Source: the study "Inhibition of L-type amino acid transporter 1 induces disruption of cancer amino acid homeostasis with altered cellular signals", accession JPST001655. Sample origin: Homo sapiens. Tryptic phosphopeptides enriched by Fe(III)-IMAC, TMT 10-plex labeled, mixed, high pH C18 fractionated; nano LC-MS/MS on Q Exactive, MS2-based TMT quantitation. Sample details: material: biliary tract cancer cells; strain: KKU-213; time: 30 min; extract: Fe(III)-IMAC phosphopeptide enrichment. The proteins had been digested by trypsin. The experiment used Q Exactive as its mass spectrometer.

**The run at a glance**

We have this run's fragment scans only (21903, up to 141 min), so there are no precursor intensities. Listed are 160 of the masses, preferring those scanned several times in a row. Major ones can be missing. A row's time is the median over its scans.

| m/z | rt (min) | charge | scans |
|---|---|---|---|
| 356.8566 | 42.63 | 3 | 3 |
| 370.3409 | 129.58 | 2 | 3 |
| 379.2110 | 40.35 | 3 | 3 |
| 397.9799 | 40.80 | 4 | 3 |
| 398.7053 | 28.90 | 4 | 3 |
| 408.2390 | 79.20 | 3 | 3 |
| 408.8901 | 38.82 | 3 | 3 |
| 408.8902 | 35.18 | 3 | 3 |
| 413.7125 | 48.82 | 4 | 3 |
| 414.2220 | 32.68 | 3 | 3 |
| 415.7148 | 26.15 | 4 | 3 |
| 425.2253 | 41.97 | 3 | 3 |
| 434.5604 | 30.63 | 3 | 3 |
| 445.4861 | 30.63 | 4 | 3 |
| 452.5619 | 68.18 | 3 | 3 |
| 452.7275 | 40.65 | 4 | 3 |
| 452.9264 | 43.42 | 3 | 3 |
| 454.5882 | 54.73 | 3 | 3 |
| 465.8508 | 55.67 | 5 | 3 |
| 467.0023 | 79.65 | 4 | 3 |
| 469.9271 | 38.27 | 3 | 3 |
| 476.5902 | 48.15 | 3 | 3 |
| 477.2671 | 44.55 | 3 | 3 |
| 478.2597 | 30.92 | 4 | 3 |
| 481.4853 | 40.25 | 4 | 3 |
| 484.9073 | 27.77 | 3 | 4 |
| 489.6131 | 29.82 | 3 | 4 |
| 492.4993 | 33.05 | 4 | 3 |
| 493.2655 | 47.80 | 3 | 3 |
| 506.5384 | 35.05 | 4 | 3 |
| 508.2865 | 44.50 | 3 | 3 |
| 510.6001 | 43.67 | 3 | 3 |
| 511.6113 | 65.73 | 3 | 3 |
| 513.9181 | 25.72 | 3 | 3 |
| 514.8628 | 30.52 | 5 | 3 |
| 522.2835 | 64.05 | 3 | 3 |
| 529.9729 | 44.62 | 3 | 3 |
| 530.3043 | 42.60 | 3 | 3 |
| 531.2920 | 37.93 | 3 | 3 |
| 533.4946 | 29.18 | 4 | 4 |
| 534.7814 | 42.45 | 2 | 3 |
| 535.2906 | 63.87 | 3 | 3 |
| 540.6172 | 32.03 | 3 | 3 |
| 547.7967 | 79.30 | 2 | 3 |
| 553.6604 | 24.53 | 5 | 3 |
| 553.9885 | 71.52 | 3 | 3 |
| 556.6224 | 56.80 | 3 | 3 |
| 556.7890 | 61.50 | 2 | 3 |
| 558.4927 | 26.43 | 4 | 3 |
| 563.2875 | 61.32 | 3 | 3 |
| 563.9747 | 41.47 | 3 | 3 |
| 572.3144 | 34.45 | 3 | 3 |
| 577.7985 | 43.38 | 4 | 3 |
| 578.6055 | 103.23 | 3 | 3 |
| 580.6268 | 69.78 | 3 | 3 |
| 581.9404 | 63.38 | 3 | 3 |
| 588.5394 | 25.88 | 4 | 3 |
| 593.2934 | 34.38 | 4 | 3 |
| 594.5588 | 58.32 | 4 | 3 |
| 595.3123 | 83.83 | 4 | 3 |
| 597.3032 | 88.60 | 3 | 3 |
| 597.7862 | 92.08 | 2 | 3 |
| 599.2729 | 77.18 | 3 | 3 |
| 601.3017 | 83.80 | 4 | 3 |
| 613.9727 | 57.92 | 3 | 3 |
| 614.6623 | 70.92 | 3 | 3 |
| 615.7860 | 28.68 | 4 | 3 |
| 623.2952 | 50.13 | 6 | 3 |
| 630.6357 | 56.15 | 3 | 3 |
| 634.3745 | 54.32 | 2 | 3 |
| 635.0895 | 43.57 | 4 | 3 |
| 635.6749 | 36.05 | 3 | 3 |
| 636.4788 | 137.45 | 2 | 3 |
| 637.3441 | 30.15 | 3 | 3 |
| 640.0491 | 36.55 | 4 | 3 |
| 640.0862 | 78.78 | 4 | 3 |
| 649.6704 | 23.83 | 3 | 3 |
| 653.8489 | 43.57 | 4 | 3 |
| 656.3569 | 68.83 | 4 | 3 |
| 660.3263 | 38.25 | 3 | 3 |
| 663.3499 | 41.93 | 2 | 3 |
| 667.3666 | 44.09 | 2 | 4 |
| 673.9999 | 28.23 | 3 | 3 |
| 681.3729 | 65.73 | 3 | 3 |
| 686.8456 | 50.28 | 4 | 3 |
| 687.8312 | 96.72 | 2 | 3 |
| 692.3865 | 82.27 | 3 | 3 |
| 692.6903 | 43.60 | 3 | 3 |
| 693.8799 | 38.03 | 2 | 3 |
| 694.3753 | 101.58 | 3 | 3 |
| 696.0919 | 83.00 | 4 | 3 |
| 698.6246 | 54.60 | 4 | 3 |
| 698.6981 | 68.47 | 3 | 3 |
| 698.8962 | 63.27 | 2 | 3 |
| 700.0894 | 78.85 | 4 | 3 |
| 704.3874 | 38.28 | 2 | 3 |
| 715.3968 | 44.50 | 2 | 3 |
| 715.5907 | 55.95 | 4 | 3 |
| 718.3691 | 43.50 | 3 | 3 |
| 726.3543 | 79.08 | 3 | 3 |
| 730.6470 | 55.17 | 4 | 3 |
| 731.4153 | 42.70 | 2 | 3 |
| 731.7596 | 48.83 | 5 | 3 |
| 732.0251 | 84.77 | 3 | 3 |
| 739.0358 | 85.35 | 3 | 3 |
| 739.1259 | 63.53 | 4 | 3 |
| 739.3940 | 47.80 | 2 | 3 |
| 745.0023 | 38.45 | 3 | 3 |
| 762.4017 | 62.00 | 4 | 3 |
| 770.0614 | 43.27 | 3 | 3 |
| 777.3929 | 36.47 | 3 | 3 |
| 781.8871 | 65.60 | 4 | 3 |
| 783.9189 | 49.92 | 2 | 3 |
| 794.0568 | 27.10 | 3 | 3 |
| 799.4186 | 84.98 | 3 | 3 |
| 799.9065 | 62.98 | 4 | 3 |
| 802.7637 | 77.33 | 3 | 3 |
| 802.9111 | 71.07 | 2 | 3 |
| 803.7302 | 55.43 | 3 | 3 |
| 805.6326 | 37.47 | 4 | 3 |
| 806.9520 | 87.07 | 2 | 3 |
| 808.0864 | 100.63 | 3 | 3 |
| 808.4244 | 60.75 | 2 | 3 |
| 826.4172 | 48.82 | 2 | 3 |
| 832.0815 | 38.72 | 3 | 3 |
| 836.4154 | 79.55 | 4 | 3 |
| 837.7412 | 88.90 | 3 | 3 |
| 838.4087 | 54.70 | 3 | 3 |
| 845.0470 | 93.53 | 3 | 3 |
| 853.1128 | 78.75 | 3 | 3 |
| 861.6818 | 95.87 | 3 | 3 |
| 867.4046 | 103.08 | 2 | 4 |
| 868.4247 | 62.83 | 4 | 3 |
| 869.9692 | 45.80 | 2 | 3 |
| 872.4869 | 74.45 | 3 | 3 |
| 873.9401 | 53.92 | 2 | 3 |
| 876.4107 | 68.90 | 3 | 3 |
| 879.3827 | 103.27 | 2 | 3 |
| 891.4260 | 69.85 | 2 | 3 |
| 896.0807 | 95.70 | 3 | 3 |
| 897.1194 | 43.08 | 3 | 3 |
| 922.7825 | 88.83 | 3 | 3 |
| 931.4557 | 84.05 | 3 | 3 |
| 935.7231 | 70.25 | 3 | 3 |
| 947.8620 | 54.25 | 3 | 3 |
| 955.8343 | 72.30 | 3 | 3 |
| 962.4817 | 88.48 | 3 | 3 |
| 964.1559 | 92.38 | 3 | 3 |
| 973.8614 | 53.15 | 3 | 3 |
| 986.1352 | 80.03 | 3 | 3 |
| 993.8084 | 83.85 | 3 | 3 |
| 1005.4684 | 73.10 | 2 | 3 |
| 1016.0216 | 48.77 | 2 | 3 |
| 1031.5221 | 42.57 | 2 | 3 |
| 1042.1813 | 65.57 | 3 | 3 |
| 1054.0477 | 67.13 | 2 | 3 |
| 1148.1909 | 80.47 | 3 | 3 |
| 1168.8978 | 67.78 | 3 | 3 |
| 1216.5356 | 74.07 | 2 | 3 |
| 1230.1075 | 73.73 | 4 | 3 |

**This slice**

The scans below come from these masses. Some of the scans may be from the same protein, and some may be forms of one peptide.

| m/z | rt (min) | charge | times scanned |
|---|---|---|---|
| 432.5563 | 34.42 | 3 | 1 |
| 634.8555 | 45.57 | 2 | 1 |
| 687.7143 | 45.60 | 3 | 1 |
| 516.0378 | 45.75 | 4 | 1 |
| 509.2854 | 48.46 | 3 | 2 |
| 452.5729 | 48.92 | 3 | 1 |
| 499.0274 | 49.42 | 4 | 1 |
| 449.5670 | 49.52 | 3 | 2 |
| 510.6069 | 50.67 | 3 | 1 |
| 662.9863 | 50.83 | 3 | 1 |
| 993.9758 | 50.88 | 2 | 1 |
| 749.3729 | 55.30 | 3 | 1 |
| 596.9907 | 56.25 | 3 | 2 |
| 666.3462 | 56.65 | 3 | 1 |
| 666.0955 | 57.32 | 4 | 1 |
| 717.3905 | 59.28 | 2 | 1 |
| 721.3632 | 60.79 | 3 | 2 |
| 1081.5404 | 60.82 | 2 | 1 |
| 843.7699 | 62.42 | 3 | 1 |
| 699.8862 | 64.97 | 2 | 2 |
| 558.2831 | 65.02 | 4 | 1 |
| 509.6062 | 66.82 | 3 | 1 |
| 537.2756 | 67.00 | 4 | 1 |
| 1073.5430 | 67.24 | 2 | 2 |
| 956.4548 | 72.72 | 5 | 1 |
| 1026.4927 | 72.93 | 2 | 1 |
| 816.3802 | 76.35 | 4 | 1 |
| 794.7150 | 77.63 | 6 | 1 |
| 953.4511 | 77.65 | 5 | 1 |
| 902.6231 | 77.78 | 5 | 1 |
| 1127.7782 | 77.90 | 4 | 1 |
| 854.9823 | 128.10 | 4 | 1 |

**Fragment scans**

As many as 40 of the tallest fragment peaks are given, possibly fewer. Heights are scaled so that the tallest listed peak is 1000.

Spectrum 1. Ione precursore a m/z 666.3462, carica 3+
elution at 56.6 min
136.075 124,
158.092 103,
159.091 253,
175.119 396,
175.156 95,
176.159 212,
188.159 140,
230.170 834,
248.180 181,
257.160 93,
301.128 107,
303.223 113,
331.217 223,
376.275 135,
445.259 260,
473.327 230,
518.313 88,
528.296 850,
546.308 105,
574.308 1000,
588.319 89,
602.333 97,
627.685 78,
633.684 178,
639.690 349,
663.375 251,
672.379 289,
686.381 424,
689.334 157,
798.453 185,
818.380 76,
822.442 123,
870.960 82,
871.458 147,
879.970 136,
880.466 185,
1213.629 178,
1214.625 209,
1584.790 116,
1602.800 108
Peak annotations: y1 (175.119), y4 (574.308), y5 (689.334), y6 (818.380), y7^2+ (588.319), y9^2+ (686.381), b1 (331.217), b2 (445.259), y1-17 (158.092), y2-17 (257.160), b3-98 (528.296), b8-98^2+ (663.375), a1 (303.223), precursor-98^3+ (633.684), internal WN (301.128), internal K[+229.1629]ED (602.333), internal PVK[+229.1629]ED (798.453), immonium W (159.091), whole tag (230.170)
Putative IDs:
1. [+229.1629]-TNT[+79.9663]PVK[+229.1629]EDWNVR | firm, 99%
Protein: General transcription factor II-I (GTF2I, P78347)

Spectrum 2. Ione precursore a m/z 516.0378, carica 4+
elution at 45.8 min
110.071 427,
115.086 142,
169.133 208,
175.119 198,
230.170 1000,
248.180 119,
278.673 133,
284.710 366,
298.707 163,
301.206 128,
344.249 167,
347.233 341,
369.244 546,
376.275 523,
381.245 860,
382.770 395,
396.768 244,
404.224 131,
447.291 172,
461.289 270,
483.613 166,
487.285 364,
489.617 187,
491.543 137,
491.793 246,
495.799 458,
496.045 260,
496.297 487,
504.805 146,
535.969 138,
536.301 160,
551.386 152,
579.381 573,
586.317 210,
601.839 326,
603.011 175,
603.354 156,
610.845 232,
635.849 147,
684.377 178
Peak annotations: y1 (376.275), y4^2+ (381.245), y6^2+ (487.285), b3^2+ (298.707), b4^2+ (347.233), b5^2+ (396.768), b6^2+ (461.289), y8-98^2+ (586.317), y9-98^2+ (635.849), y10-98^2+ (684.377), b3-17 (579.381), b7-98^2+ (495.799), b9-98^2+ (601.839), precursor-98^4+ (491.543), whole tag (230.170), precursor-98^4+ isotope (491.793), b7-98^2+ isotope (496.297)
Putative IDs:
1. [+229.1629]-RPLPVES[+79.9663]PDTQRK[+229.1629] | firm, 99%
Protein: Krueppel-like factor 3 (KLF3, P57682)

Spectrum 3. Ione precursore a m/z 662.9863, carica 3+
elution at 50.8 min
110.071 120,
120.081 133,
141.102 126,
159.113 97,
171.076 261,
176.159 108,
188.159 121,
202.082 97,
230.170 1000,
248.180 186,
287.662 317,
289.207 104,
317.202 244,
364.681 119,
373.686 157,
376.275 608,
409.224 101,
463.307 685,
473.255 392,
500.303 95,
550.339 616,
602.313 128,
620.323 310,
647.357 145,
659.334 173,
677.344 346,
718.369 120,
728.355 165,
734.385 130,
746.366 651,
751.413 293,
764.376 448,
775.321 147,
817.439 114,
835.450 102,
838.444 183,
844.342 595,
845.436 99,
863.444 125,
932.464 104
Peak annotations: y1 (376.275), y2 (463.307), y3 (550.339), y5 (751.413), y6 (838.444), b1 (317.202), b5 (775.321), y4-17 (647.357), y5-17 (734.385), b3-98 (473.255), b4-98 (620.323), b5-98 (677.344), b6-98 (764.376), b6-18 (844.342), b7-98 (863.444), a1 (289.207), internal SN (202.082), immonium F (120.081), whole tag (230.170)
Putative IDs:
1. [+229.1629]-SSS[+79.9663]FGSVSTSSNSSK[+229.1629] | tentative, 55%
2. [+229.1629]-SS[+79.9663]SFGSVSTSSNSSK[+229.1629] | tentative, 40%
Same sequence; the site is what is uncertain.
Protein: Sorting nexin-16 (SNX16, P57768)

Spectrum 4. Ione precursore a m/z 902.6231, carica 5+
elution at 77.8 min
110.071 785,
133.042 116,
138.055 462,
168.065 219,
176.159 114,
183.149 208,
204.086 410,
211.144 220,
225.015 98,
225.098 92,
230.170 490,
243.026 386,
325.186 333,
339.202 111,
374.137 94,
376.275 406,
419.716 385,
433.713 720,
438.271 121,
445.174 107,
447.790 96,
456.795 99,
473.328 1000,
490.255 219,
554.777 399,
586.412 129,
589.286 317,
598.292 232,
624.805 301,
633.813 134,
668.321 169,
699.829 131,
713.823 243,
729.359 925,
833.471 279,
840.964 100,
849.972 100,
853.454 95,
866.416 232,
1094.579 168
Peak annotations: y1 (376.275), y2 (473.328), b5 (729.359), b6 (866.416), b6^2+ (433.713), b7^2+ (490.255), b8^2+ (554.777), b9^2+ (598.292), b10^2+ (633.813), b11^2+ (713.823), y6-98^2+ (447.790), b9-18^2+ (589.286), b10-18^2+ (624.805), internal PL-28 (183.149), internal PL (211.144), internal PLN (325.186), internal PLQ (339.202), internal PLNL (438.271), immonium H (110.071), immonium C(cam) (133.042), whole tag (230.170)
Putative IDs:
1. [+229.1629]-EGPTDHLESAC[+57.0215]PLNLPLQNN[+0.9840]HTAADM[+15.9949]YLS[+79.9663]PVRS[+79.9663]PK[+229.1629] selected as M+1 | speculative, 25%
2. [+229.1629]-EGPTDHLESAC[+57.0215]PLNLPLQN[+0.9840]NHTAADM[+15.9949]YLS[+79.9663]PVRS[+79.9663]PK[+229.1629] selected as M+1 | speculative, 25%
3. [+229.1629]-EGPTDHLESAC[+57.0215]PLN[+0.9840]LPLQNNHTAADM[+15.9949]YLS[+79.9663]PVRS[+79.9663]PK[+229.1629] selected as M+1 | speculative, 15%
4. [+229.1629]-EGPTDHLESAC[+57.0215]PLNLPLQNNHTAADM[+15.9949]YLS[+79.9663]PVRS[+79.9663]PK[+229.1629] selected as M+2 | speculative, 10%
Deamidation and a 13C precursor both add about 1 Da.
Protein: Retinoblastoma-associated protein (RB1, P06400), if the peptide is right

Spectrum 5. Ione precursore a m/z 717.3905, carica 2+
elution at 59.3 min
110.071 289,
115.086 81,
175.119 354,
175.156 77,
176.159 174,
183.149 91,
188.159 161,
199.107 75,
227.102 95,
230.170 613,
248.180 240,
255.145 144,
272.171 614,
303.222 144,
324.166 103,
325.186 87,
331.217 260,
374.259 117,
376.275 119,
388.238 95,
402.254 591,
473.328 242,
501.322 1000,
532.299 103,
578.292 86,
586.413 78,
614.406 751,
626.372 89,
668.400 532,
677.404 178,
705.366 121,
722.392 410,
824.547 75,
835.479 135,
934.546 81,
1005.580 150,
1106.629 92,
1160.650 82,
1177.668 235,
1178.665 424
Peak annotations: y1 (175.119), y2 (272.171), b1 (331.217), b2 (402.254), b3 (501.322), b4 (614.406), b6 (824.547), y2-17 (255.145), y7-98 (722.392), y8-98 (835.479), y9-98 (934.546), y10-98 (1005.580), a1 (303.222), a2 (374.259), a3 (473.328), a4 (586.413), precursor-98^2+ (668.400), internal PIN (325.186), whole tag (230.170)
Putative IDs:
1. [+229.1629]-TAVIPINGS[+79.9663]PR | firm, 99%
Protein: Retinoblastoma-associated protein (RB1, P06400)

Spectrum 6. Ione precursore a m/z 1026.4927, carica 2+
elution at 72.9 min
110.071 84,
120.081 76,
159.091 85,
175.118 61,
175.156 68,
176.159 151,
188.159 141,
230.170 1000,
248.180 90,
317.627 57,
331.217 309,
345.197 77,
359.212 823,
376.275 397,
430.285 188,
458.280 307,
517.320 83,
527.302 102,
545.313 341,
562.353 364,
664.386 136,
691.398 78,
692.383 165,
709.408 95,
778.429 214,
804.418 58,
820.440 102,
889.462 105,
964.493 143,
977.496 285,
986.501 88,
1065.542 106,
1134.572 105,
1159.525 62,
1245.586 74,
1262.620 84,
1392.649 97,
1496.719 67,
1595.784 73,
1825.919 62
Peak annotations: y1 (376.275), y2 (562.353), y3 (691.398), y4 (778.429), y6 (964.493), y7 (1065.542), b1 (359.212), b2 (458.280), b3 (545.313), b4 (692.383), b5 (820.440), y8-98 (1134.572), y9-98 (1262.620), y11-98 (1496.719), y12-98 (1595.784), b3-18 (527.302), b6-98 (889.462), b11-98 (1392.649), a1 (331.217), a2 (430.285), a3 (517.320), a4 (664.386), precursor-98^2+ (977.496), immonium F (120.081), immonium W (159.091), whole tag (230.170)
Putative IDs:
1. [+229.1629]-EVSFQS[+79.9663]TGESEWK[+229.1629] | firm, 98%
Protein: Complement component 1 Q subcomponent-binding protein, mitochondrial (C1QBP, Q07021)

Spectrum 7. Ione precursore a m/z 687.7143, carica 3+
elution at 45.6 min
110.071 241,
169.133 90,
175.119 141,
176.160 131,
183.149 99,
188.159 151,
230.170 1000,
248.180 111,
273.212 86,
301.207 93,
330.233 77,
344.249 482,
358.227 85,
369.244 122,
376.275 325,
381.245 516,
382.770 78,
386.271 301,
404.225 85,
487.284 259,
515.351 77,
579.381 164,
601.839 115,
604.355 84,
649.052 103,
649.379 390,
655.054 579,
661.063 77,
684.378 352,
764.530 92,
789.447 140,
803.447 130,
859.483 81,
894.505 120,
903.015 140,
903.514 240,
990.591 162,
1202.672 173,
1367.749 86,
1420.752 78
Same neutral mass as scan 2, in a different charge state and at about the same time. Recurring here: that scan's y1, y4^2+ and y6^2+.
Peak annotations: y1 (376.275), y4^2+ (381.245), y6^2+ (487.284), b1 (386.271), y2-17 (515.351), y5-17 (859.483), y10-98 (1367.749), y10-98^2+ (684.378), y12-98^2+ (789.447), b3-17 (579.381), b7-98 (990.591), b9-98 (1202.672), b9-98^2+ (601.839), precursor-98^3+ (655.054), whole tag (230.170)
Putative IDs:
1. [+229.1629]-RPLPVES[+79.9663]PDTQRK[+229.1629] | good, 90%
Protein: Krueppel-like factor 3 (KLF3, P57682)

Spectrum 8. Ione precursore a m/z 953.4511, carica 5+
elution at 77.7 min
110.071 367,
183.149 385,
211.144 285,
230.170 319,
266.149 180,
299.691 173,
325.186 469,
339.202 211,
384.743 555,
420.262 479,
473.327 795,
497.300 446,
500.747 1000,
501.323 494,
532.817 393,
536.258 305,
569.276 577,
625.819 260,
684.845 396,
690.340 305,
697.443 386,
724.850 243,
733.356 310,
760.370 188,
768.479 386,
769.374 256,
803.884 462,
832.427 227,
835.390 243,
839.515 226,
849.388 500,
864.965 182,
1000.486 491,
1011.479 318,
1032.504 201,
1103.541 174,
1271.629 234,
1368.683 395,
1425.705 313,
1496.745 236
Peak annotations: y2 (473.327), y4^3+ (266.149), b7 (1000.486), b7^2+ (500.747), b8^2+ (569.276), b9^2+ (625.819), b10^2+ (690.340), b12^2+ (769.374), b13^2+ (849.388), b16^2+ (1011.479), b11-18^2+ (724.850), b12-18^2+ (760.370), internal PLN (325.186), internal PLQ (339.202), immonium H (110.071), whole tag (230.170)
Putative IDs:
1. [+229.1629]-DREGPTDHLESAC[+57.0215]PLNLPLQNNHTAADMYLS[+79.9663]PVRS[+79.9663]PK[+229.1629] selected as M+1 | speculative, 25%
2. [+229.1629]-DREGPTDHLESAC[+57.0215]PLNLPLQNN[+0.9840]HT[+79.9663]AADMYLSPVRS[+79.9663]PK[+229.1629] | speculative, 15%
3. [+229.1629]-DREGPTDHLESAC[+57.0215]PLNLPLQN[+0.9840]NHT[+79.9663]AADMYLSPVRS[+79.9663]PK[+229.1629] | speculative, 15%
4. [+229.1629]-DREGPTDHLESAC[+57.0215]PLNLPLQNNHT[+79.9663]AADMYLSPVRS[+79.9663]PK[+229.1629] selected as M+1 | speculative, 10%
Protein: Retinoblastoma-associated protein (RB1, P06400), if the peptide is right

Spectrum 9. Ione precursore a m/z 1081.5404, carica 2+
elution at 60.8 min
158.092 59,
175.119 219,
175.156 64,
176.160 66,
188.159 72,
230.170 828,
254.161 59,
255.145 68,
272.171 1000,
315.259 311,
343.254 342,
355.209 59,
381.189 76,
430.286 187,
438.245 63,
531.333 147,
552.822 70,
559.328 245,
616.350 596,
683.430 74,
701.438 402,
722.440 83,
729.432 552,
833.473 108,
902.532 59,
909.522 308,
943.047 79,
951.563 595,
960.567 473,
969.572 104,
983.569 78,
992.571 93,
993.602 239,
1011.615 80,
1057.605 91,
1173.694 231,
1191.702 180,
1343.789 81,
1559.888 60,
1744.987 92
Peak annotations: y1 (175.119), y2 (272.171), b1 (343.254), b2 (430.286), b3 (559.328), b4 (616.350), b5 (729.432), y1-17 (158.092), y2-18 (254.161), y2-17 (255.145), y3-98 (355.209), y7-98 (1057.605), b7-98 (909.522), a1 (315.259), a3 (531.333), a5 (701.438), whole tag (230.170)
Putative IDs:
1. [+229.1629]-ISEGLPT[+79.9663]PTK[+229.1629]M[+15.9949]T[+79.9663]PR | good, 95%
Protein: Retinoblastoma-associated protein (RB1, P06400)

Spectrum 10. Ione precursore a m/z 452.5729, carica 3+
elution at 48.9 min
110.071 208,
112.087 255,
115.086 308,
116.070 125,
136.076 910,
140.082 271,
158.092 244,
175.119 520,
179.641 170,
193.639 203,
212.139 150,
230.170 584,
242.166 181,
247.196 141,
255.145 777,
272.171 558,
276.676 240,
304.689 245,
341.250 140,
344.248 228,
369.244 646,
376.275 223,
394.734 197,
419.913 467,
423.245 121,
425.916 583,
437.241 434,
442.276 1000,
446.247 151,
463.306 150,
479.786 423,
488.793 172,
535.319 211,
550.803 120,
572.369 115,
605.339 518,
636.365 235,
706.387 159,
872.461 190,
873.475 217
Peak annotations: y1 (175.119), y2 (272.171), y4 (442.276), y5 (605.339), y6 (706.387), b1^2+ (193.639), b2^2+ (242.166), y1-17 (158.092), y2-17 (255.145), y8-98 (872.461), b3-98^2+ (276.676), b6-98 (873.475), b6-98^2+ (437.241), precursor-98^3+ (419.913), immonium R-17 (112.087), immonium Y (136.076), whole tag (230.170)
Putative IDs:
1. [+229.1629]-RPS[+79.9663]TYGIPR | firm, 99%
Protein: General transcription factor II-I (GTF2I, P78347)

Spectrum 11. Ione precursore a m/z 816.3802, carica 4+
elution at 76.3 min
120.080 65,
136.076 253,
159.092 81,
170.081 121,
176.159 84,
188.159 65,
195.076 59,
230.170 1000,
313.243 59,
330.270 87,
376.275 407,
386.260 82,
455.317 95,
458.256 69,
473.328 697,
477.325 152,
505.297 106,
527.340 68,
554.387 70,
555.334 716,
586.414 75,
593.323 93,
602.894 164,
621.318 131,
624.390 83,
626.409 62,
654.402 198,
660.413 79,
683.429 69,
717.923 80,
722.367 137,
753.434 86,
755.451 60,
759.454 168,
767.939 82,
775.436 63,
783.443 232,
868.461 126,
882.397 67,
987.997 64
Peak annotations: no ion series assigned
Putative IDs: no confident match

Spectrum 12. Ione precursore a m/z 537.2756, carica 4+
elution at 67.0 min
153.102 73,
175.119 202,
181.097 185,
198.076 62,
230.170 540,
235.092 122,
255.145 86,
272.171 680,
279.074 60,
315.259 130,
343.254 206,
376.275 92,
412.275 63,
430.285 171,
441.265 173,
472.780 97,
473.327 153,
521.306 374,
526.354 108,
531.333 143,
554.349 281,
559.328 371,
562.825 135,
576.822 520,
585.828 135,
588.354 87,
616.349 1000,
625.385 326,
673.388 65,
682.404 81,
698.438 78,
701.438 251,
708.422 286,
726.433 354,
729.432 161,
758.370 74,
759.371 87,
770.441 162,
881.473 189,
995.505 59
Compared with scan 9, the neutral mass is about 15.99 Da lighter. Shared peaks include scan 9's b1, b2, b3, b4, b5, y1 and y2.
Peak annotations: y1 (175.119), y2 (272.171), b1 (343.254), b2 (430.285), b3 (559.328), b4 (616.349), b5 (729.432), y2-17 (255.145), y6-98^2+ (472.780), y7-98^2+ (521.306), b2-18 (412.275), a1 (315.259), a3 (531.333), a4 (588.354), a5 (701.438), internal PT[+79.9663] (279.074), whole tag (230.170)
Putative IDs:
1. [+229.1629]-ISEGLPT[+79.9663]PTK[+229.1629]MT[+79.9663]PR | good, 90%
2. [+229.1629]-ISEGLPT[+79.9663]PT[+79.9663]K[+229.1629]MTPR | speculative, 10%
Same sequence; the site is what is uncertain.
Protein: Retinoblastoma-associated protein (RB1, P06400)

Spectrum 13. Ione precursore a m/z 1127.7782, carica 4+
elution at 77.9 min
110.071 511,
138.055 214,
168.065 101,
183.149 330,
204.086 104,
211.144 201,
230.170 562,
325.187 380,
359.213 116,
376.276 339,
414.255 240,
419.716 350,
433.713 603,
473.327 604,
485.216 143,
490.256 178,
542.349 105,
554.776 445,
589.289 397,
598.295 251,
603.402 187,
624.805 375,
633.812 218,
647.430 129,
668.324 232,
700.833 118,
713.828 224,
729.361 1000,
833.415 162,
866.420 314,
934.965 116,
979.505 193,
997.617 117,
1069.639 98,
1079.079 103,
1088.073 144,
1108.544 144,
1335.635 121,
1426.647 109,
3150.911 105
Peak annotations: y1 (376.276), y2 (473.327), b1 (359.213), b5 (729.361), b6 (866.420), b6^2+ (433.713), b7 (979.505), b7^2+ (490.256), b8 (1108.544), b8^2+ (554.776), b9^2+ (598.295), b10^2+ (633.812), b11 (1426.647), b11^2+ (713.828), y3-98 (542.349), b9-18^2+ (589.289), b10-18^2+ (624.805), internal PL-28 (183.149), internal PL (211.144), internal PLN (325.187), internal C[+57.0215]PLN (485.216), immonium H (110.071), whole tag (230.170)
Putative IDs:
1. [+229.1629]-EGPTDHLESAC[+57.0215]PLNLPLQNNHTAADM[+15.9949]YLS[+79.9663]PVRS[+79.9663]PK[+229.1629] selected as M+1 | speculative, 25%
2. [+229.1629]-EGPTDHLESAC[+57.0215]PLNLPLQN[+0.9840]NHT[+79.9663]AADM[+15.9949]YLSPVRS[+79.9663]PK[+229.1629] | speculative, 15%
3. [+229.1629]-EGPTDHLESAC[+57.0215]PLNLPLQNN[+0.9840]HT[+79.9663]AADM[+15.9949]YLSPVRS[+79.9663]PK[+229.1629] | speculative, 15%
4. [+229.1629]-EGPTDHLESAC[+57.0215]PLN[+0.9840]LPLQNNHT[+79.9663]AADM[+15.9949]YLSPVRS[+79.9663]PK[+229.1629] | speculative, 10%
Protein: Retinoblastoma-associated protein (RB1, P06400), if the peptide is right

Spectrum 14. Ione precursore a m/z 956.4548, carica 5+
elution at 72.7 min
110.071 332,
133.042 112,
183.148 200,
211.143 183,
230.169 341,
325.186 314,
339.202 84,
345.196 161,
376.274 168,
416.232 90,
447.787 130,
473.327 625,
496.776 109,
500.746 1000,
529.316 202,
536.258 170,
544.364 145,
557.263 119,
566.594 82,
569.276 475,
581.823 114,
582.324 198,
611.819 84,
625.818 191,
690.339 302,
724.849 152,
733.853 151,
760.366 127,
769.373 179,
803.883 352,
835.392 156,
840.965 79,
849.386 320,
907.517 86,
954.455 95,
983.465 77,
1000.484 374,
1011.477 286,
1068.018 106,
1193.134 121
Peak annotations: y1 (376.274), y2 (473.327), y6^2+ (496.776), b1 (345.196), b7 (1000.484), b7^2+ (500.746), b8^2+ (569.276), b9^2+ (625.818), b10^2+ (690.339), b11^2+ (733.853), b12^2+ (769.373), b13^2+ (849.386), b13^3+ (566.594), b15^2+ (954.455), b16^2+ (1011.477), b17^2+ (1068.018), y6-98^2+ (447.787), b7-17 (983.465), b11-18^2+ (724.849), b12-18^2+ (760.366), internal PL-28 (183.148), internal PL (211.143), internal PLN (325.186), internal PLQ (339.202), immonium H (110.071), immonium C(cam) (133.042), whole tag (230.169)
Putative IDs:
1. [+229.1629]-DREGPTDHLESAC[+57.0215]PLNLPLQNNHT[+79.9663]AADM[+15.9949]YLSPVRS[+79.9663]PK[+229.1629] | tentative, 45%
2. [+229.1629]-DREGPTDHLESAC[+57.0215]PLNLPLQNNHTAADM[+15.9949]YLS[+79.9663]PVRS[+79.9663]PK[+229.1629] | speculative, 35%
3. [+229.1629]-DREGPTDHLESAC[+57.0215]PLNLPLQNNHTAADM[+15.9949]Y[+79.9663]LSPVRS[+79.9663]PK[+229.1629] | speculative, 5%
Same sequence; the site is what is uncertain.
Protein: Retinoblastoma-associated protein (RB1, P06400)

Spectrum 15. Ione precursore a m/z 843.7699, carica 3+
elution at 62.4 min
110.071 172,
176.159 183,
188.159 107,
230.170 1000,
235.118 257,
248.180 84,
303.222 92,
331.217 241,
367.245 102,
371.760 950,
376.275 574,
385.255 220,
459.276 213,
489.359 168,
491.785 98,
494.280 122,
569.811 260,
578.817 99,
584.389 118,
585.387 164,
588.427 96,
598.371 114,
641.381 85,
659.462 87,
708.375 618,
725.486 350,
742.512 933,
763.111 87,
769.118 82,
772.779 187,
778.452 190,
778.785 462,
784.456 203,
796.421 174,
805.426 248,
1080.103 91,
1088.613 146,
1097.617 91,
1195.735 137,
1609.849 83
Peak annotations: y1 (376.275), y4 (742.512), y4^2+ (371.760), y8 (1195.735), y8^2+ (598.371), b1 (331.217), b2 (459.276), y4-17 (725.486), b4-98 (641.381), b7-98^2+ (491.785), a1 (303.222), internal PLR (367.245), whole tag (230.170)
Putative IDs:
1. [+229.1629]-TQLS[+79.9663]QGRSS[+79.9663]PQLDPLRK[+229.1629] | fair, 65%
2. [+229.1629]-TQLS[+79.9663]QGRS[+79.9663]SPQLDPLRK[+229.1629] | speculative, 20%
Same sequence; the site is what is uncertain.
Protein: Protein LSM14 homolog A (LSM14A, Q8ND56)

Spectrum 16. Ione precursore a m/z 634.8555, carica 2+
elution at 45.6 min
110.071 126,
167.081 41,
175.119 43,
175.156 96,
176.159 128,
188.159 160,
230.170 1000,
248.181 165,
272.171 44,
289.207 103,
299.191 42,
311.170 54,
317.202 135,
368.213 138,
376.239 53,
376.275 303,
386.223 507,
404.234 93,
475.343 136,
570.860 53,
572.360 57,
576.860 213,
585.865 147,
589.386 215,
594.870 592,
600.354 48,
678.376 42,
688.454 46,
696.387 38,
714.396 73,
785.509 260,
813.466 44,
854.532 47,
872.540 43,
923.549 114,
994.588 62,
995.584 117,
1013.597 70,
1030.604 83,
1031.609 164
Peak annotations: y1 (376.275), y2 (475.343), y3 (589.386), y4 (688.454), y5 (785.509), b1 (317.202), y3-17 (572.360), y6-98 (854.532), b2-98 (386.223), b5-98 (696.387), a1 (289.207), precursor-98^2+ (585.865), internal PVN (311.170), whole tag (230.170)
Putative IDs:
1. [+229.1629]-SS[+79.9663]PVNVK[+229.1629] | good, 95%
Protein: Heterogeneous nuclear ribonucleoprotein U (HNRNPU, Q00839)

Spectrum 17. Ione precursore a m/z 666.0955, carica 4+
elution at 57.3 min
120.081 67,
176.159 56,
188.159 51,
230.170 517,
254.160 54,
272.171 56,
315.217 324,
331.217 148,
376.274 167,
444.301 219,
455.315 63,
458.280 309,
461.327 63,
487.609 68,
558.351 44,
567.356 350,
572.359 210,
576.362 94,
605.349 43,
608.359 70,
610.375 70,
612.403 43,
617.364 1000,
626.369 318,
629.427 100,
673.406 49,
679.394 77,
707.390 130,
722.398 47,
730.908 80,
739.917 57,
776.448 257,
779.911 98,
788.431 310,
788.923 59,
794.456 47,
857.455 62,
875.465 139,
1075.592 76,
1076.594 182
Peak annotations: y1 (376.274), y3 (629.427), y3^2+ (315.217), b1 (331.217), b2 (444.301), b3 (572.359), b4 (673.406), b5 (788.431), b6 (875.465), y3-17 (612.403), y6-18 (1076.594), y10-98^2+ (730.908), b6-18 (857.455), immonium F (120.081), whole tag (230.170)
Putative IDs:
1. [+229.1629]-TLQTDSIDSFETQRT[+79.9663]PRK[+229.1629] | tentative, 55%
2. [+229.1629]-TLQTDSIDS[+79.9663]FETQRTPRK[+229.1629] | speculative, 35%
3. [+229.1629]-TLQTDSIDSFET[+79.9663]QRTPRK[+229.1629] | speculative, 5%
Same sequence; the site is what is uncertain.
Protein: Retinoblastoma-associated protein (RB1, P06400)

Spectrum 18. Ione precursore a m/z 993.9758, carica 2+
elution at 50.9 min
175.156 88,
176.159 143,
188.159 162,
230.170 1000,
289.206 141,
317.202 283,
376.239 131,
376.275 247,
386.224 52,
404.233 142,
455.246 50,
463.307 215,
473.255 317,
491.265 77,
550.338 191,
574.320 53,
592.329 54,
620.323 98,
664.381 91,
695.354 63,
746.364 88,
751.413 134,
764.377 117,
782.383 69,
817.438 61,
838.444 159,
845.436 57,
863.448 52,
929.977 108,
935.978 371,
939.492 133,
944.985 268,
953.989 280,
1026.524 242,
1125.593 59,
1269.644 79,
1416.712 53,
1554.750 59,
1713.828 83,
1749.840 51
Peak annotations: y1 (376.275), y2 (463.307), y3 (550.338), y4 (664.381), y5 (751.413), y6 (838.444), y7 (939.492), y8 (1026.524), y9 (1125.593), b1 (317.202), b2 (404.233), b3 (491.265), b5 (695.354), b2-18 (386.224), b3-18 (473.255), b4-18 (620.323), b6-98 (764.377), b7-98 (863.448), a1 (289.206), a2 (376.239), precursor-98^2+ (944.985), whole tag (230.170)
Putative IDs:
1. [+229.1629]-SSSFGS[+79.9663]VSTSSNSSK[+229.1629] | good, 85%
2. [+229.1629]-SSS[+79.9663]FGSVSTSSNSSK[+229.1629] | speculative, 10%
Same sequence; the site is what is uncertain.
Protein: Sorting nexin-16 (SNX16, P57768)

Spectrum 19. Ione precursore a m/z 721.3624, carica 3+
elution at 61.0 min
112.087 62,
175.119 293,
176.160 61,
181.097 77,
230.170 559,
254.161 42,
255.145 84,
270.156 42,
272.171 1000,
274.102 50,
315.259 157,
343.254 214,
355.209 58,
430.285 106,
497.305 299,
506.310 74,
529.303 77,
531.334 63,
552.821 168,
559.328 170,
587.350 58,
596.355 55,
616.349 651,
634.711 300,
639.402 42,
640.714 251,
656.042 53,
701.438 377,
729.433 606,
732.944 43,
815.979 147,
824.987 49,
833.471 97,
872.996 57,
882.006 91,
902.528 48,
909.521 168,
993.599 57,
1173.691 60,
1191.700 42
Same neutral mass as scan 9, at another charge and at about the same time. The peaks in common include that scan's b1, b2, b3, b4, b5, y1 and y2.
Peak annotations: y1 (175.119), y2 (272.171), b1 (343.254), b2 (430.285), b3 (559.328), b4 (616.349), b5 (729.433), y2-18 (254.161), y2-17 (255.145), y3-98 (355.209), y7-98^2+ (529.303), b7-98 (909.521), b10-98^2+ (732.944), a1 (315.259), a3 (531.334), a5 (701.438), internal SEG (274.102), immonium R-17 (112.087), whole tag (230.170)
Putative IDs:
1. [+229.1629]-ISEGLPT[+79.9663]PTK[+229.1629]M[+15.9949]T[+79.9663]PR | good, 95%
Protein: Retinoblastoma-associated protein (RB1, P06400)

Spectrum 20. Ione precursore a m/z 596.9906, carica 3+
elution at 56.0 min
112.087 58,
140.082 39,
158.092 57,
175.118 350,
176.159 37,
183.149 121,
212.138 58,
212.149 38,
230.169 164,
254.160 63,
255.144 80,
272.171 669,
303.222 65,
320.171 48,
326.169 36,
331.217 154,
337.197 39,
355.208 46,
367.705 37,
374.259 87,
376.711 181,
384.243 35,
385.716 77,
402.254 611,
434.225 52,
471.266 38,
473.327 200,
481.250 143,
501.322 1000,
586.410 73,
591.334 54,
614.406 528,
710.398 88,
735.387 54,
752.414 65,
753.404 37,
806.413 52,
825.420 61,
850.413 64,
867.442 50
Against scan 5, the neutral mass is about 355.18 Da heavier. Shared peaks include that scan's b1, b2, b3, b4, y1 and y2.
Peak annotations: y1 (175.118), y2 (272.171), b1 (331.217), b2 (402.254), b3 (501.322), b4 (614.406), y1-17 (158.092), y2-18 (254.160), y2-17 (255.144), y3-18 (355.208), y7-98 (752.414), y7-98^2+ (376.711), y8-98 (867.442), y8-98^2+ (434.225), b2-18 (384.243), a1 (303.222), a2 (374.259), a3 (473.327), a4 (586.410), internal PIN[+0.9840] (326.169), immonium R-17 (112.087), whole tag (230.169)
Putative IDs:
1. [+229.1629]-TAVIPIN[+0.9840]GS[+79.9663]PRTPR | good, 85%
Protein: Retinoblastoma-associated protein (RB1, P06400)

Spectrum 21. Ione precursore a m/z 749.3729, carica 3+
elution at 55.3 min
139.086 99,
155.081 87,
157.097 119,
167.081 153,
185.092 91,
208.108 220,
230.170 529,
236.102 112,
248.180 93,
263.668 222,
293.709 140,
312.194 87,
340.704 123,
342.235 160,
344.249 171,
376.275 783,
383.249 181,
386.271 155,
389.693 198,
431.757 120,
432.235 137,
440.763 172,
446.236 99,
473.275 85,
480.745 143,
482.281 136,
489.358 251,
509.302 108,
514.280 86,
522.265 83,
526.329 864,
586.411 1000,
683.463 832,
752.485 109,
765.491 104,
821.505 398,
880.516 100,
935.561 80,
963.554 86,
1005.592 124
Peak annotations: y1 (376.275), y2 (489.358), y3 (586.411), y3^2+ (293.709), y4 (683.463), y4^2+ (342.235), b1 (386.271), b5^2+ (389.693), b6^2+ (446.236), y5-98 (752.485), b3-98 (526.329), b3-98^2+ (263.668), b4-98^2+ (312.194), b5-98^2+ (340.704), b7-98 (880.516), b7-98^2+ (440.763), b7-18^2+ (480.745), b8-98^2+ (514.280), internal PG (155.081), internal PS-28 (157.097), internal PS-18 (167.081), internal PS (185.092), whole tag (230.170)
Putative IDs:
1. [+229.1629]-RAS[+79.9663]PGLSM[+15.9949]PSSS[+79.9663]PPIK[+229.1629] | fair, 80%
2. [+229.1629]-RAS[+79.9663]PGLSM[+15.9949]PSS[+79.9663]SPPIK[+229.1629] | speculative, 10%
3. [+229.1629]-RAS[+79.9663]PGLSM[+15.9949]PS[+79.9663]SSPPIK[+229.1629] | speculative, 5%
Same sequence; the site is what is uncertain.
Protein: Krueppel-like factor 3 (KLF3, P57682)

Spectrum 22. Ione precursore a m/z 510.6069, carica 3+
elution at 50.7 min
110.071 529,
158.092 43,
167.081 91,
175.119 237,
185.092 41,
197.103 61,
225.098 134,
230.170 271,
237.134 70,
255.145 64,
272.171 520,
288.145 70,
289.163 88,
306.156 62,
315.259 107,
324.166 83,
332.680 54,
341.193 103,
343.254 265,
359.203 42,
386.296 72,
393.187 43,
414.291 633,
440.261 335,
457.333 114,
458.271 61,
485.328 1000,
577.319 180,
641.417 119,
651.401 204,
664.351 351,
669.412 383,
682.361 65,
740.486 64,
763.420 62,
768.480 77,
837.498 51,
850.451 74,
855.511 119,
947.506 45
Peak annotations: y1 (175.119), y2 (272.171), b1 (343.254), b2 (414.291), b3 (485.328), b5 (669.412), b6 (768.480), b7 (855.511), y1-17 (158.092), y2-17 (255.145), y3-98 (341.193), y4-98 (440.261), y5-98 (577.319), y5-98^2+ (289.163), y6-98 (664.351), y6-98^2+ (332.680), y7-98 (763.420), y8-98 (850.451), y9-98 (947.506), b5-18 (651.401), b7-18 (837.498), a1 (315.259), a2 (386.296), a3 (457.333), a5 (641.417), a6 (740.486), internal PS-18 (167.081), internal PS (185.092), internal SH-28 (197.103), internal SH (225.098), internal HV (237.134), internal VSH-18 (306.156), internal VSH (324.166), immonium H (110.071), whole tag (230.170)
Putative IDs:
1. [+229.1629]-LAAPSVSHVS[+79.9663]PR | firm, 99%
Protein: ATR-interacting protein (ATRIP, Q8WXE1)

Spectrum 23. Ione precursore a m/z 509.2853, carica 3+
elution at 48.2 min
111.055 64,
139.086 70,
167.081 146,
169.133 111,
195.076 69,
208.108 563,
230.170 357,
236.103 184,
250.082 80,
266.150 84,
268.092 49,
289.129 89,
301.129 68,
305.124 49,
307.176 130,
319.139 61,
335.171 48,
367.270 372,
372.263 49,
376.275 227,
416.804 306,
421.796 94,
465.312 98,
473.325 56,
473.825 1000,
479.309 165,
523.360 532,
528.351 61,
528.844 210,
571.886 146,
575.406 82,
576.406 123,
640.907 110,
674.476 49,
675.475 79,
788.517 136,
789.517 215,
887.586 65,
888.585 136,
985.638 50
Peak annotations: y1 (376.275), y2^2+ (367.270), y3^2+ (416.804), y4^2+ (473.825), y5^2+ (523.360), y6^2+ (571.886), y4-17^2+ (465.312), whole tag (230.170)
Putative IDs:
1. [+42.0106]-SSS[+79.9663]PVNVK[+229.1629]K[+229.1629] | fair, 75%
2. [+42.0106]-SS[+79.9663]SPVNVK[+229.1629]K[+229.1629] | speculative, 15%
3. [+42.0106]-S[+79.9663]SSPVNVK[+229.1629]K[+229.1629] | speculative, 10%
Same sequence; the site is what is uncertain.
Protein: Heterogeneous nuclear ribonucleoprotein U (HNRNPU, Q00839)

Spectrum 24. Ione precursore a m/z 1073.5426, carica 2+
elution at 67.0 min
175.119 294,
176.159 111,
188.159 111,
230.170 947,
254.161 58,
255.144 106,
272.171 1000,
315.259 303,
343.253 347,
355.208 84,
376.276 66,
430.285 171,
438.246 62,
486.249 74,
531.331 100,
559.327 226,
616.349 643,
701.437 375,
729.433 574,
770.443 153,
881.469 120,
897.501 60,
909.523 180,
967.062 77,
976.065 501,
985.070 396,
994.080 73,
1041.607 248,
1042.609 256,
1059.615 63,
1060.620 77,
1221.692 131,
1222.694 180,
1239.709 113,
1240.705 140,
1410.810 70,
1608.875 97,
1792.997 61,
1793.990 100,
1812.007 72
The same neutral mass as scan 12, in a different charge state and at about the same time. The peaks in common include that scan's b1, b2, b3, b4, b5, y1 and y2.
Peak annotations: y1 (175.119), y2 (272.171), b1 (343.253), b2 (430.285), b3 (559.327), b4 (616.349), b5 (729.433), y2-18 (254.161), y2-17 (255.144), y3-98 (355.208), y4-98 (486.249), y7-98 (1041.607), b7-98 (909.523), a1 (315.259), a3 (531.331), a5 (701.437), whole tag (230.170), y7-98 isotope (1042.609)
Putative IDs:
1. [+229.1629]-ISEGLPT[+79.9663]PTK[+229.1629]MT[+79.9663]PR | firm, 98%
Protein: Retinoblastoma-associated protein (RB1, P06400)

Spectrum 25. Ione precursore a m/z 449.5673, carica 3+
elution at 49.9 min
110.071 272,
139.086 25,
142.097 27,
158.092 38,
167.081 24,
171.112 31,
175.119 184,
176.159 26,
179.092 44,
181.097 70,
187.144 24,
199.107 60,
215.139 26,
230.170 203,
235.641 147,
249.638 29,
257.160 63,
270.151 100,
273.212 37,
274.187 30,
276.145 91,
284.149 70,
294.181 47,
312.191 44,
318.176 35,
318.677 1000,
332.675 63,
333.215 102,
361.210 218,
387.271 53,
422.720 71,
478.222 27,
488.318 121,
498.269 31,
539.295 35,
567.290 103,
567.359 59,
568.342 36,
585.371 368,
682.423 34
Peak annotations: y1 (175.119), y2 (274.187), y3 (387.271), y4 (488.318), y5 (585.371), y6 (682.423), b1 (361.210), b2 (498.269), b2^2+ (249.638), y1-17 (158.092), y2-17 (257.160), y5-18 (567.359), y5-17 (568.342), b3-98 (567.290), b3-98^2+ (284.149), b4-98^2+ (332.675), a1 (333.215), internal PT-28 (171.112), internal PT-18 (181.097), internal TI-28 (187.144), internal PT (199.107), internal TI (215.139), internal PTI-18 (294.181), internal PTI (312.191), immonium H (110.071), whole tag (230.170)
Putative IDs:
1. [+229.1629]-MHS[+79.9663]PPTIVR | firm, 99%
Protein: Microtubule-associated serine/threonine-protein kinase 4 (MAST4, O15021)

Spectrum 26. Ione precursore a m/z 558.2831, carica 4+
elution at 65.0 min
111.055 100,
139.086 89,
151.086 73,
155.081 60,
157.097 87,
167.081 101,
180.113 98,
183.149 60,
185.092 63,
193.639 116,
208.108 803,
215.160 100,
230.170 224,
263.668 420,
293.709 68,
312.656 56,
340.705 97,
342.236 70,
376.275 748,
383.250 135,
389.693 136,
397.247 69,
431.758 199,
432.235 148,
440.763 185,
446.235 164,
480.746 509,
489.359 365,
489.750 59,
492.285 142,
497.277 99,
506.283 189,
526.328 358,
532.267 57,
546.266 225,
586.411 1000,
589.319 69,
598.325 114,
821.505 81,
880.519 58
Peak annotations: y1 (376.275), y2 (489.359), y3 (586.411), y3^2+ (293.709), y4^2+ (342.236), b1^2+ (193.639), b3^2+ (312.656), b5^2+ (389.693), b6^2+ (446.235), b7^2+ (489.750), b3-98 (526.328), b3-98^2+ (263.668), b5-98^2+ (340.705), b6-98^2+ (397.247), b7-98 (880.519), b7-98^2+ (440.763), b7-18^2+ (480.746), b8-98^2+ (506.283), b8-18^2+ (546.266), b10-98^2+ (598.325), internal PG (155.081), internal PS-28 (157.097), internal PS-18 (167.081), internal PS (185.092), whole tag (230.170)
Putative IDs:
1. [+229.1629]-RAS[+79.9663]PGLSMPSSS[+79.9663]PPIK[+229.1629] | fair, 80%
2. [+229.1629]-RAS[+79.9663]PGLSMPSS[+79.9663]SPPIK[+229.1629] | speculative, 15%
Same sequence; the site is what is uncertain.
Protein: Krueppel-like factor 3 (KLF3, P57682)

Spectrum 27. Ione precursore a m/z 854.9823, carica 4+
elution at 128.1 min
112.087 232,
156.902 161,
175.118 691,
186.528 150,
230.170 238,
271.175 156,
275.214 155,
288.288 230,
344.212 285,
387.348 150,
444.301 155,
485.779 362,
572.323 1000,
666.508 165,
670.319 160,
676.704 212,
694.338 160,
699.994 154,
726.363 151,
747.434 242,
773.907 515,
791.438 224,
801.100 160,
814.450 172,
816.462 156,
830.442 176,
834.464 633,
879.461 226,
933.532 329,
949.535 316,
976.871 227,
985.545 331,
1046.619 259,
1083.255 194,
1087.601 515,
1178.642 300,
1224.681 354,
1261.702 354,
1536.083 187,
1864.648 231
Peak annotations: y1 (175.118), y7 (747.434), y8 (834.464), y9 (933.532), y10 (1046.619), y12 (1261.702), y22^3+ (816.462), b1 (344.212), b3 (572.323), b5 (814.450), b6^2+ (485.779), b11^2+ (773.907), b12^2+ (830.442), y2-17 (271.175), immonium R-17 (112.087), whole tag (230.170)
Putative IDs:
1. [+229.1629]-NLDIERPTYTNLNRLISQIVSSITASLR | good, 90%
Protein: Tubulin alpha-1C chain (TUBA1C, Q9BQE3) (or a close relative)

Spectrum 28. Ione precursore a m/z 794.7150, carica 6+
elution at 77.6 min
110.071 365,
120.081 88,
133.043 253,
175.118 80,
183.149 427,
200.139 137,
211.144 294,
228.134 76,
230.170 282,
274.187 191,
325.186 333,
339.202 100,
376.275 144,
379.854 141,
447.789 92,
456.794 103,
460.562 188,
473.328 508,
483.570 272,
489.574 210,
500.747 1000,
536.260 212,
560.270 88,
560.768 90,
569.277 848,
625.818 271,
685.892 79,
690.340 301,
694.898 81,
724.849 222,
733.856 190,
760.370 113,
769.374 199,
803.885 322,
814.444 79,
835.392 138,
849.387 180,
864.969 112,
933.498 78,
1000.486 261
Peak annotations: y1 (376.275), y2 (473.328), b7 (1000.486), b7^2+ (500.747), b8^2+ (569.277), b8^3+ (379.854), b9^2+ (625.818), b10^2+ (690.340), b10^3+ (460.562), b11^2+ (733.856), b11^3+ (489.574), b12^2+ (769.374), b13^2+ (849.387), y6-98^2+ (447.789), b8-18^2+ (560.270), b8-17^2+ (560.768), b11-18^2+ (724.849), b12-18^2+ (760.370), internal PL-28 (183.149), internal LN-28 (200.139), internal PL (211.144), internal LN (228.134), internal PLN (325.186), internal PLQ (339.202), immonium H (110.071), immonium C(cam) (133.043), whole tag (230.170)
Putative IDs:
1. [+229.1629]-DREGPTDHLESAC[+57.0215]PLNLPLQNNHTAADMYLS[+79.9663]PVRS[+79.9663]PK[+229.1629] selected as M+1 | speculative, 30%
2. [+229.1629]-DREGPTDHLESAC[+57.0215]PLNLPLQNNHT[+79.9663]AADMYLSPVRS[+79.9663]PK[+229.1629] selected as M+1 | speculative, 25%
3. [+229.1629]-DREGPTDHLESAC[+57.0215]PLNLPLQNNHT[+79.9663]AADMYLS[+79.9663]PVRSPK[+229.1629] selected as M+1 | speculative, 15%
4. [+229.1629]-DREGPTDHLESAC[+57.0215]PLNLPLQNNHTAADMY[+79.9663]LSPVRS[+79.9663]PK[+229.1629] selected as M+1 | speculative, 5%
Same sequence; the site is what is uncertain.
Protein: Retinoblastoma-associated protein (RB1, P06400), if the peptide is right

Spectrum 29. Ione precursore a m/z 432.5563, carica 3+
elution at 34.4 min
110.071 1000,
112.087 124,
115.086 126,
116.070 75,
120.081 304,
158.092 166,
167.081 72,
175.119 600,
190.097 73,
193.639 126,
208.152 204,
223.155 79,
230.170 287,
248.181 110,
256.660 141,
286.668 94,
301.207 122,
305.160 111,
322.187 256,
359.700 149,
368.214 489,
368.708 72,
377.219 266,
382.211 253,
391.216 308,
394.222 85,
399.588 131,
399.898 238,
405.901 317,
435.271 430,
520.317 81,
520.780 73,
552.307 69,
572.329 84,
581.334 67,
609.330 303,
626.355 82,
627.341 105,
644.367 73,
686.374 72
Peak annotations: y1 (175.119), y2 (322.187), y3 (435.271), y4 (572.329), y4^2+ (286.668), y6 (686.374), b1^2+ (193.639), y1-17 (158.092), y2-17 (305.160), b3-98^2+ (256.660), b5-98 (626.355), b6-98^2+ (382.211), precursor-98^3+ (399.898), immonium H (110.071), immonium R-17 (112.087), immonium F (120.081), whole tag (230.170)
Putative IDs:
1. [+229.1629]-RGS[+79.9663]GGHIFR | firm, 99%
Protein: Isoform 8 of Erbin (ERBIN, Q96RT1-8)

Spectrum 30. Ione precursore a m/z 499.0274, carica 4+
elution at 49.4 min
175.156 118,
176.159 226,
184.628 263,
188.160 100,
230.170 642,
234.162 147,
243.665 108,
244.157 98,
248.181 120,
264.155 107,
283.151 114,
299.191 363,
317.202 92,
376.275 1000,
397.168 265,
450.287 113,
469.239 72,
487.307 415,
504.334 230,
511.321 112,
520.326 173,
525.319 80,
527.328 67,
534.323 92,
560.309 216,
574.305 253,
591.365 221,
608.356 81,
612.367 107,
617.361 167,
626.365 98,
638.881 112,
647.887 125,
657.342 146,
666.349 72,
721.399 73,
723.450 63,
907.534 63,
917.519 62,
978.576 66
Peak annotations: y1 (376.275), y2 (504.334), y3 (591.365), b1 (397.168), b6^2+ (469.239), b8^2+ (574.305), b10^2+ (666.349), y2-17 (487.307), y2-17^2+ (244.157), b8-98^2+ (525.319), b10-98^2+ (617.361), b10-18^2+ (657.342), whole tag (230.170)
Putative IDs:
1. [+229.1629]-S[+79.9663]PVSTRPLPSASQK[+229.1629] | good, 85%
2. [+229.1629]-SPVS[+79.9663]TRPLPSASQK[+229.1629] | speculative, 10%
Same sequence; the site is what is uncertain.
Protein: Protein LSM14 homolog A (LSM14A, Q8ND56)

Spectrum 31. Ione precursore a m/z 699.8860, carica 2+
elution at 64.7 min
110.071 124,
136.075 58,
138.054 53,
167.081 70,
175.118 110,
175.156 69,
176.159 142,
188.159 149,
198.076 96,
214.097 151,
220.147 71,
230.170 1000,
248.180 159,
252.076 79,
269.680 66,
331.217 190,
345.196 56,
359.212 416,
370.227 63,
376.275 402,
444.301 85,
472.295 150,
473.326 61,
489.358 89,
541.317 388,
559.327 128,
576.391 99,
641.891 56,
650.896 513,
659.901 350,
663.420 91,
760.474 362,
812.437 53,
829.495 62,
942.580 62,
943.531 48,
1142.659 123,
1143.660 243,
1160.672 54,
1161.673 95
Peak annotations: y1 (376.275), y2 (489.358), y3 (576.391), y4 (663.420), y5 (760.474), b1 (359.212), b2 (472.295), y6-98 (829.495), y7-98 (942.580), b3-98 (541.317), b6-98 (812.437), a1 (331.217), a2 (444.301), precursor-98^2+ (650.896), whole tag (230.170)
Putative IDs:
1. [+229.1629]-ELS[+79.9663]PSSLK[+229.1629] | firm, 99%
Protein: Microtubule-associated serine/threonine-protein kinase 4 (MAST4, O15021)

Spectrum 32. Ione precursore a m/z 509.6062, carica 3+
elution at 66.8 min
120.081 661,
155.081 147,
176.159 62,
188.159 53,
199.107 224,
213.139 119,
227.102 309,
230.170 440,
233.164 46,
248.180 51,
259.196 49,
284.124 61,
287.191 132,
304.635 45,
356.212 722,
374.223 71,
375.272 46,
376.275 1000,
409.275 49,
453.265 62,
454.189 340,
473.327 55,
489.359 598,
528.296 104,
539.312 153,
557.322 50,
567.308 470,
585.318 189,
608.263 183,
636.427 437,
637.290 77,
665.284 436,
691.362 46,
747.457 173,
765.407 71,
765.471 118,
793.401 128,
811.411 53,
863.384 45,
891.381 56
Peak annotations: y1 (376.275), y2 (489.359), y3 (636.427), y4 (765.471), b1 (287.191), b2 (454.189), b4 (608.263), b5 (665.284), b7 (891.381), y4-18 (747.457), b2-98 (356.212), b3-98 (453.265), b5-98 (567.308), b7-98 (793.401), a1 (259.196), a5 (637.290), a7 (863.384), internal PG (155.081), internal PE-28 (199.107), internal PE (227.102), internal GPE (284.124), immonium F (120.081), whole tag (230.170)
Putative IDs:
1. [+229.1629]-GS[+79.9663]PGGPEFLK[+229.1629] | firm, 99%
Protein: FLYWCH-type zinc finger-containing protein 1 (FLYWCH1, Q4VC44)

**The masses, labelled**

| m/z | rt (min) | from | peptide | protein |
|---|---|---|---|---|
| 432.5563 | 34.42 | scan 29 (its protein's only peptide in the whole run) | [+229.1629]-RGS[+79.9663]GGHIFR | ERBIN (rests on one peptide) |
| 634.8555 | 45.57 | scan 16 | [+229.1629]-SS[+79.9663]PVNVK[+229.1629] | HNRNPU |
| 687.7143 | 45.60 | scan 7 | [+229.1629]-RPLPVES[+79.9663]PDTQRK[+229.1629] | KLF3 |
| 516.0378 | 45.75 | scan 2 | [+229.1629]-RPLPVES[+79.9663]PDTQRK[+229.1629] | KLF3 |
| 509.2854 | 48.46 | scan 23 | [+42.0106]-SSS[+79.9663]PVNVK[+229.1629]K[+229.1629] (site uncertain) | HNRNPU |
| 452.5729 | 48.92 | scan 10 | [+229.1629]-RPS[+79.9663]TYGIPR | GTF2I |
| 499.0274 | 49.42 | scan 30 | [+229.1629]-S[+79.9663]PVSTRPLPSASQK[+229.1629] (site uncertain) | LSM14A |
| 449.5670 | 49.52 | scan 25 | [+229.1629]-MHS[+79.9663]PPTIVR | MAST4 |
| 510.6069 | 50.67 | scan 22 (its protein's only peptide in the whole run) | [+229.1629]-LAAPSVSHVS[+79.9663]PR | ATRIP (rests on one peptide) |
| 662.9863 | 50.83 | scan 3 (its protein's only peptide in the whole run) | [+229.1629]-SSS[+79.9663]FGSVSTSSNSSK[+229.1629] (site uncertain) | SNX16 (rests on one peptide) |
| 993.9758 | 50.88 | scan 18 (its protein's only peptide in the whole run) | [+229.1629]-SSSFGS[+79.9663]VSTSSNSSK[+229.1629] (site uncertain) | SNX16 (rests on one peptide) |
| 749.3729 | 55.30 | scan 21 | [+229.1629]-RAS[+79.9663]PGLSM[+15.9949]PSSS[+79.9663]PPIK[+229.1629] (site uncertain) | KLF3 |
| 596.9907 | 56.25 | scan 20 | [+229.1629]-TAVIPIN[+0.9840]GS[+79.9663]PRTPR | RB1 |
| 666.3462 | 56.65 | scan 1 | [+229.1629]-TNT[+79.9663]PVK[+229.1629]EDWNVR | GTF2I |
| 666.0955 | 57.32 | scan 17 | [+229.1629]-TLQTDSIDSFETQRT[+79.9663]PRK[+229.1629] (site uncertain) | RB1 |
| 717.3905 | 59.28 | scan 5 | [+229.1629]-TAVIPINGS[+79.9663]PR | RB1 |
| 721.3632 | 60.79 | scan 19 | [+229.1629]-ISEGLPT[+79.9663]PTK[+229.1629]M[+15.9949]T[+79.9663]PR | RB1 |
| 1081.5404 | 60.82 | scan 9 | [+229.1629]-ISEGLPT[+79.9663]PTK[+229.1629]M[+15.9949]T[+79.9663]PR | RB1 |
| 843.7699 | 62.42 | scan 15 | [+229.1629]-TQLS[+79.9663]QGRSS[+79.9663]PQLDPLRK[+229.1629] (site uncertain) | LSM14A |
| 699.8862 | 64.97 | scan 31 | [+229.1629]-ELS[+79.9663]PSSLK[+229.1629] | MAST4 |
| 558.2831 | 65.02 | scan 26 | [+229.1629]-RAS[+79.9663]PGLSMPSSS[+79.9663]PPIK[+229.1629] (site uncertain) | KLF3 |
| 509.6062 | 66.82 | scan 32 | [+229.1629]-GS[+79.9663]PGGPEFLK[+229.1629] | FLYWCH1 |
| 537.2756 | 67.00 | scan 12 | [+229.1629]-ISEGLPT[+79.9663]PTK[+229.1629]MT[+79.9663]PR (site uncertain) | RB1 |
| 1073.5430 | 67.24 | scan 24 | [+229.1629]-ISEGLPT[+79.9663]PTK[+229.1629]MT[+79.9663]PR | RB1 |
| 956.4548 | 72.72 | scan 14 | [+229.1629]-DREGPTDHLESAC[+57.0215]PLNLPLQNNHT[+79.9663]AADM[+15.9949]YLSPVRS[+79.9663]PK[+229.1629] (site uncertain) | RB1 |
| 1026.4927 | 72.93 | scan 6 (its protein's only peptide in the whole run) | [+229.1629]-EVSFQS[+79.9663]TGESEWK[+229.1629] | C1QBP (rests on one peptide) |
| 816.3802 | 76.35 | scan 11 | no label | - |
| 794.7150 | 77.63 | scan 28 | [+229.1629]-DREGPTDHLESAC[+57.0215]PLNLPLQNNHTAADMYLS[+79.9663]PVRS[+79.9663]PK[+229.1629] selected as M+1 (only a guess) | RB1, if the peptide is right |
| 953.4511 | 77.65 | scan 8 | [+229.1629]-DREGPTDHLESAC[+57.0215]PLNLPLQNNHTAADMYLS[+79.9663]PVRS[+79.9663]PK[+229.1629] selected as M+1 (only a guess) | RB1, if the peptide is right |
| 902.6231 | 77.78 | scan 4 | [+229.1629]-EGPTDHLESAC[+57.0215]PLNLPLQNN[+0.9840]HTAADM[+15.9949]YLS[+79.9663]PVRS[+79.9663]PK[+229.1629] selected as M+1 (only a guess) | RB1, if the peptide is right |
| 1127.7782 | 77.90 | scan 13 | [+229.1629]-EGPTDHLESAC[+57.0215]PLNLPLQNNHTAADM[+15.9949]YLS[+79.9663]PVRS[+79.9663]PK[+229.1629] selected as M+1 (only a guess) | RB1, if the peptide is right |
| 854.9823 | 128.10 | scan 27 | [+229.1629]-NLDIERPTYTNLNRLISQIVSSITASLR | TUBA1C (or a close relative) |

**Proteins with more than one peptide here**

- Scans 1 and 10: 2 peptides of General transcription factor II-I (GTF2I, P78347). These scans cover residues 410-418 and 556-567 of its 998 residues.
- Scans 2, 7, 21 and 26: 2 peptides of Krueppel-like factor 3 (KLF3, P57682). These scans cover residues 90-105 and 244-256 of its 345 residues.
- Scans 5, 9, 12, 14, 17, 19, 20 and 24: 5 peptides of Retinoblastoma-associated protein (RB1, P06400). These scans cover residues 241-254, 342-359, 578-614 and 815-828 of its 928 residues. Scans 4, 8, 13 and 28 may belong here too.
- Scans 15 and 30: 2 peptides of Protein LSM14 homolog A (LSM14A, Q8ND56). These scans cover residues 175-191 and 216-229 of its 463 residues.
- Scans 16 and 23: 2 peptides of Heterogeneous nuclear ribonucleoprotein U (HNRNPU, Q00839). These scans cover residues 2-10 of its 825 residues.
- Scans 25 and 31: 2 peptides of Microtubule-associated serine/threonine-protein kinase 4 (MAST4, O15021). These scans cover residues 1417-1425 and 1858-1865 of its 2623 residues.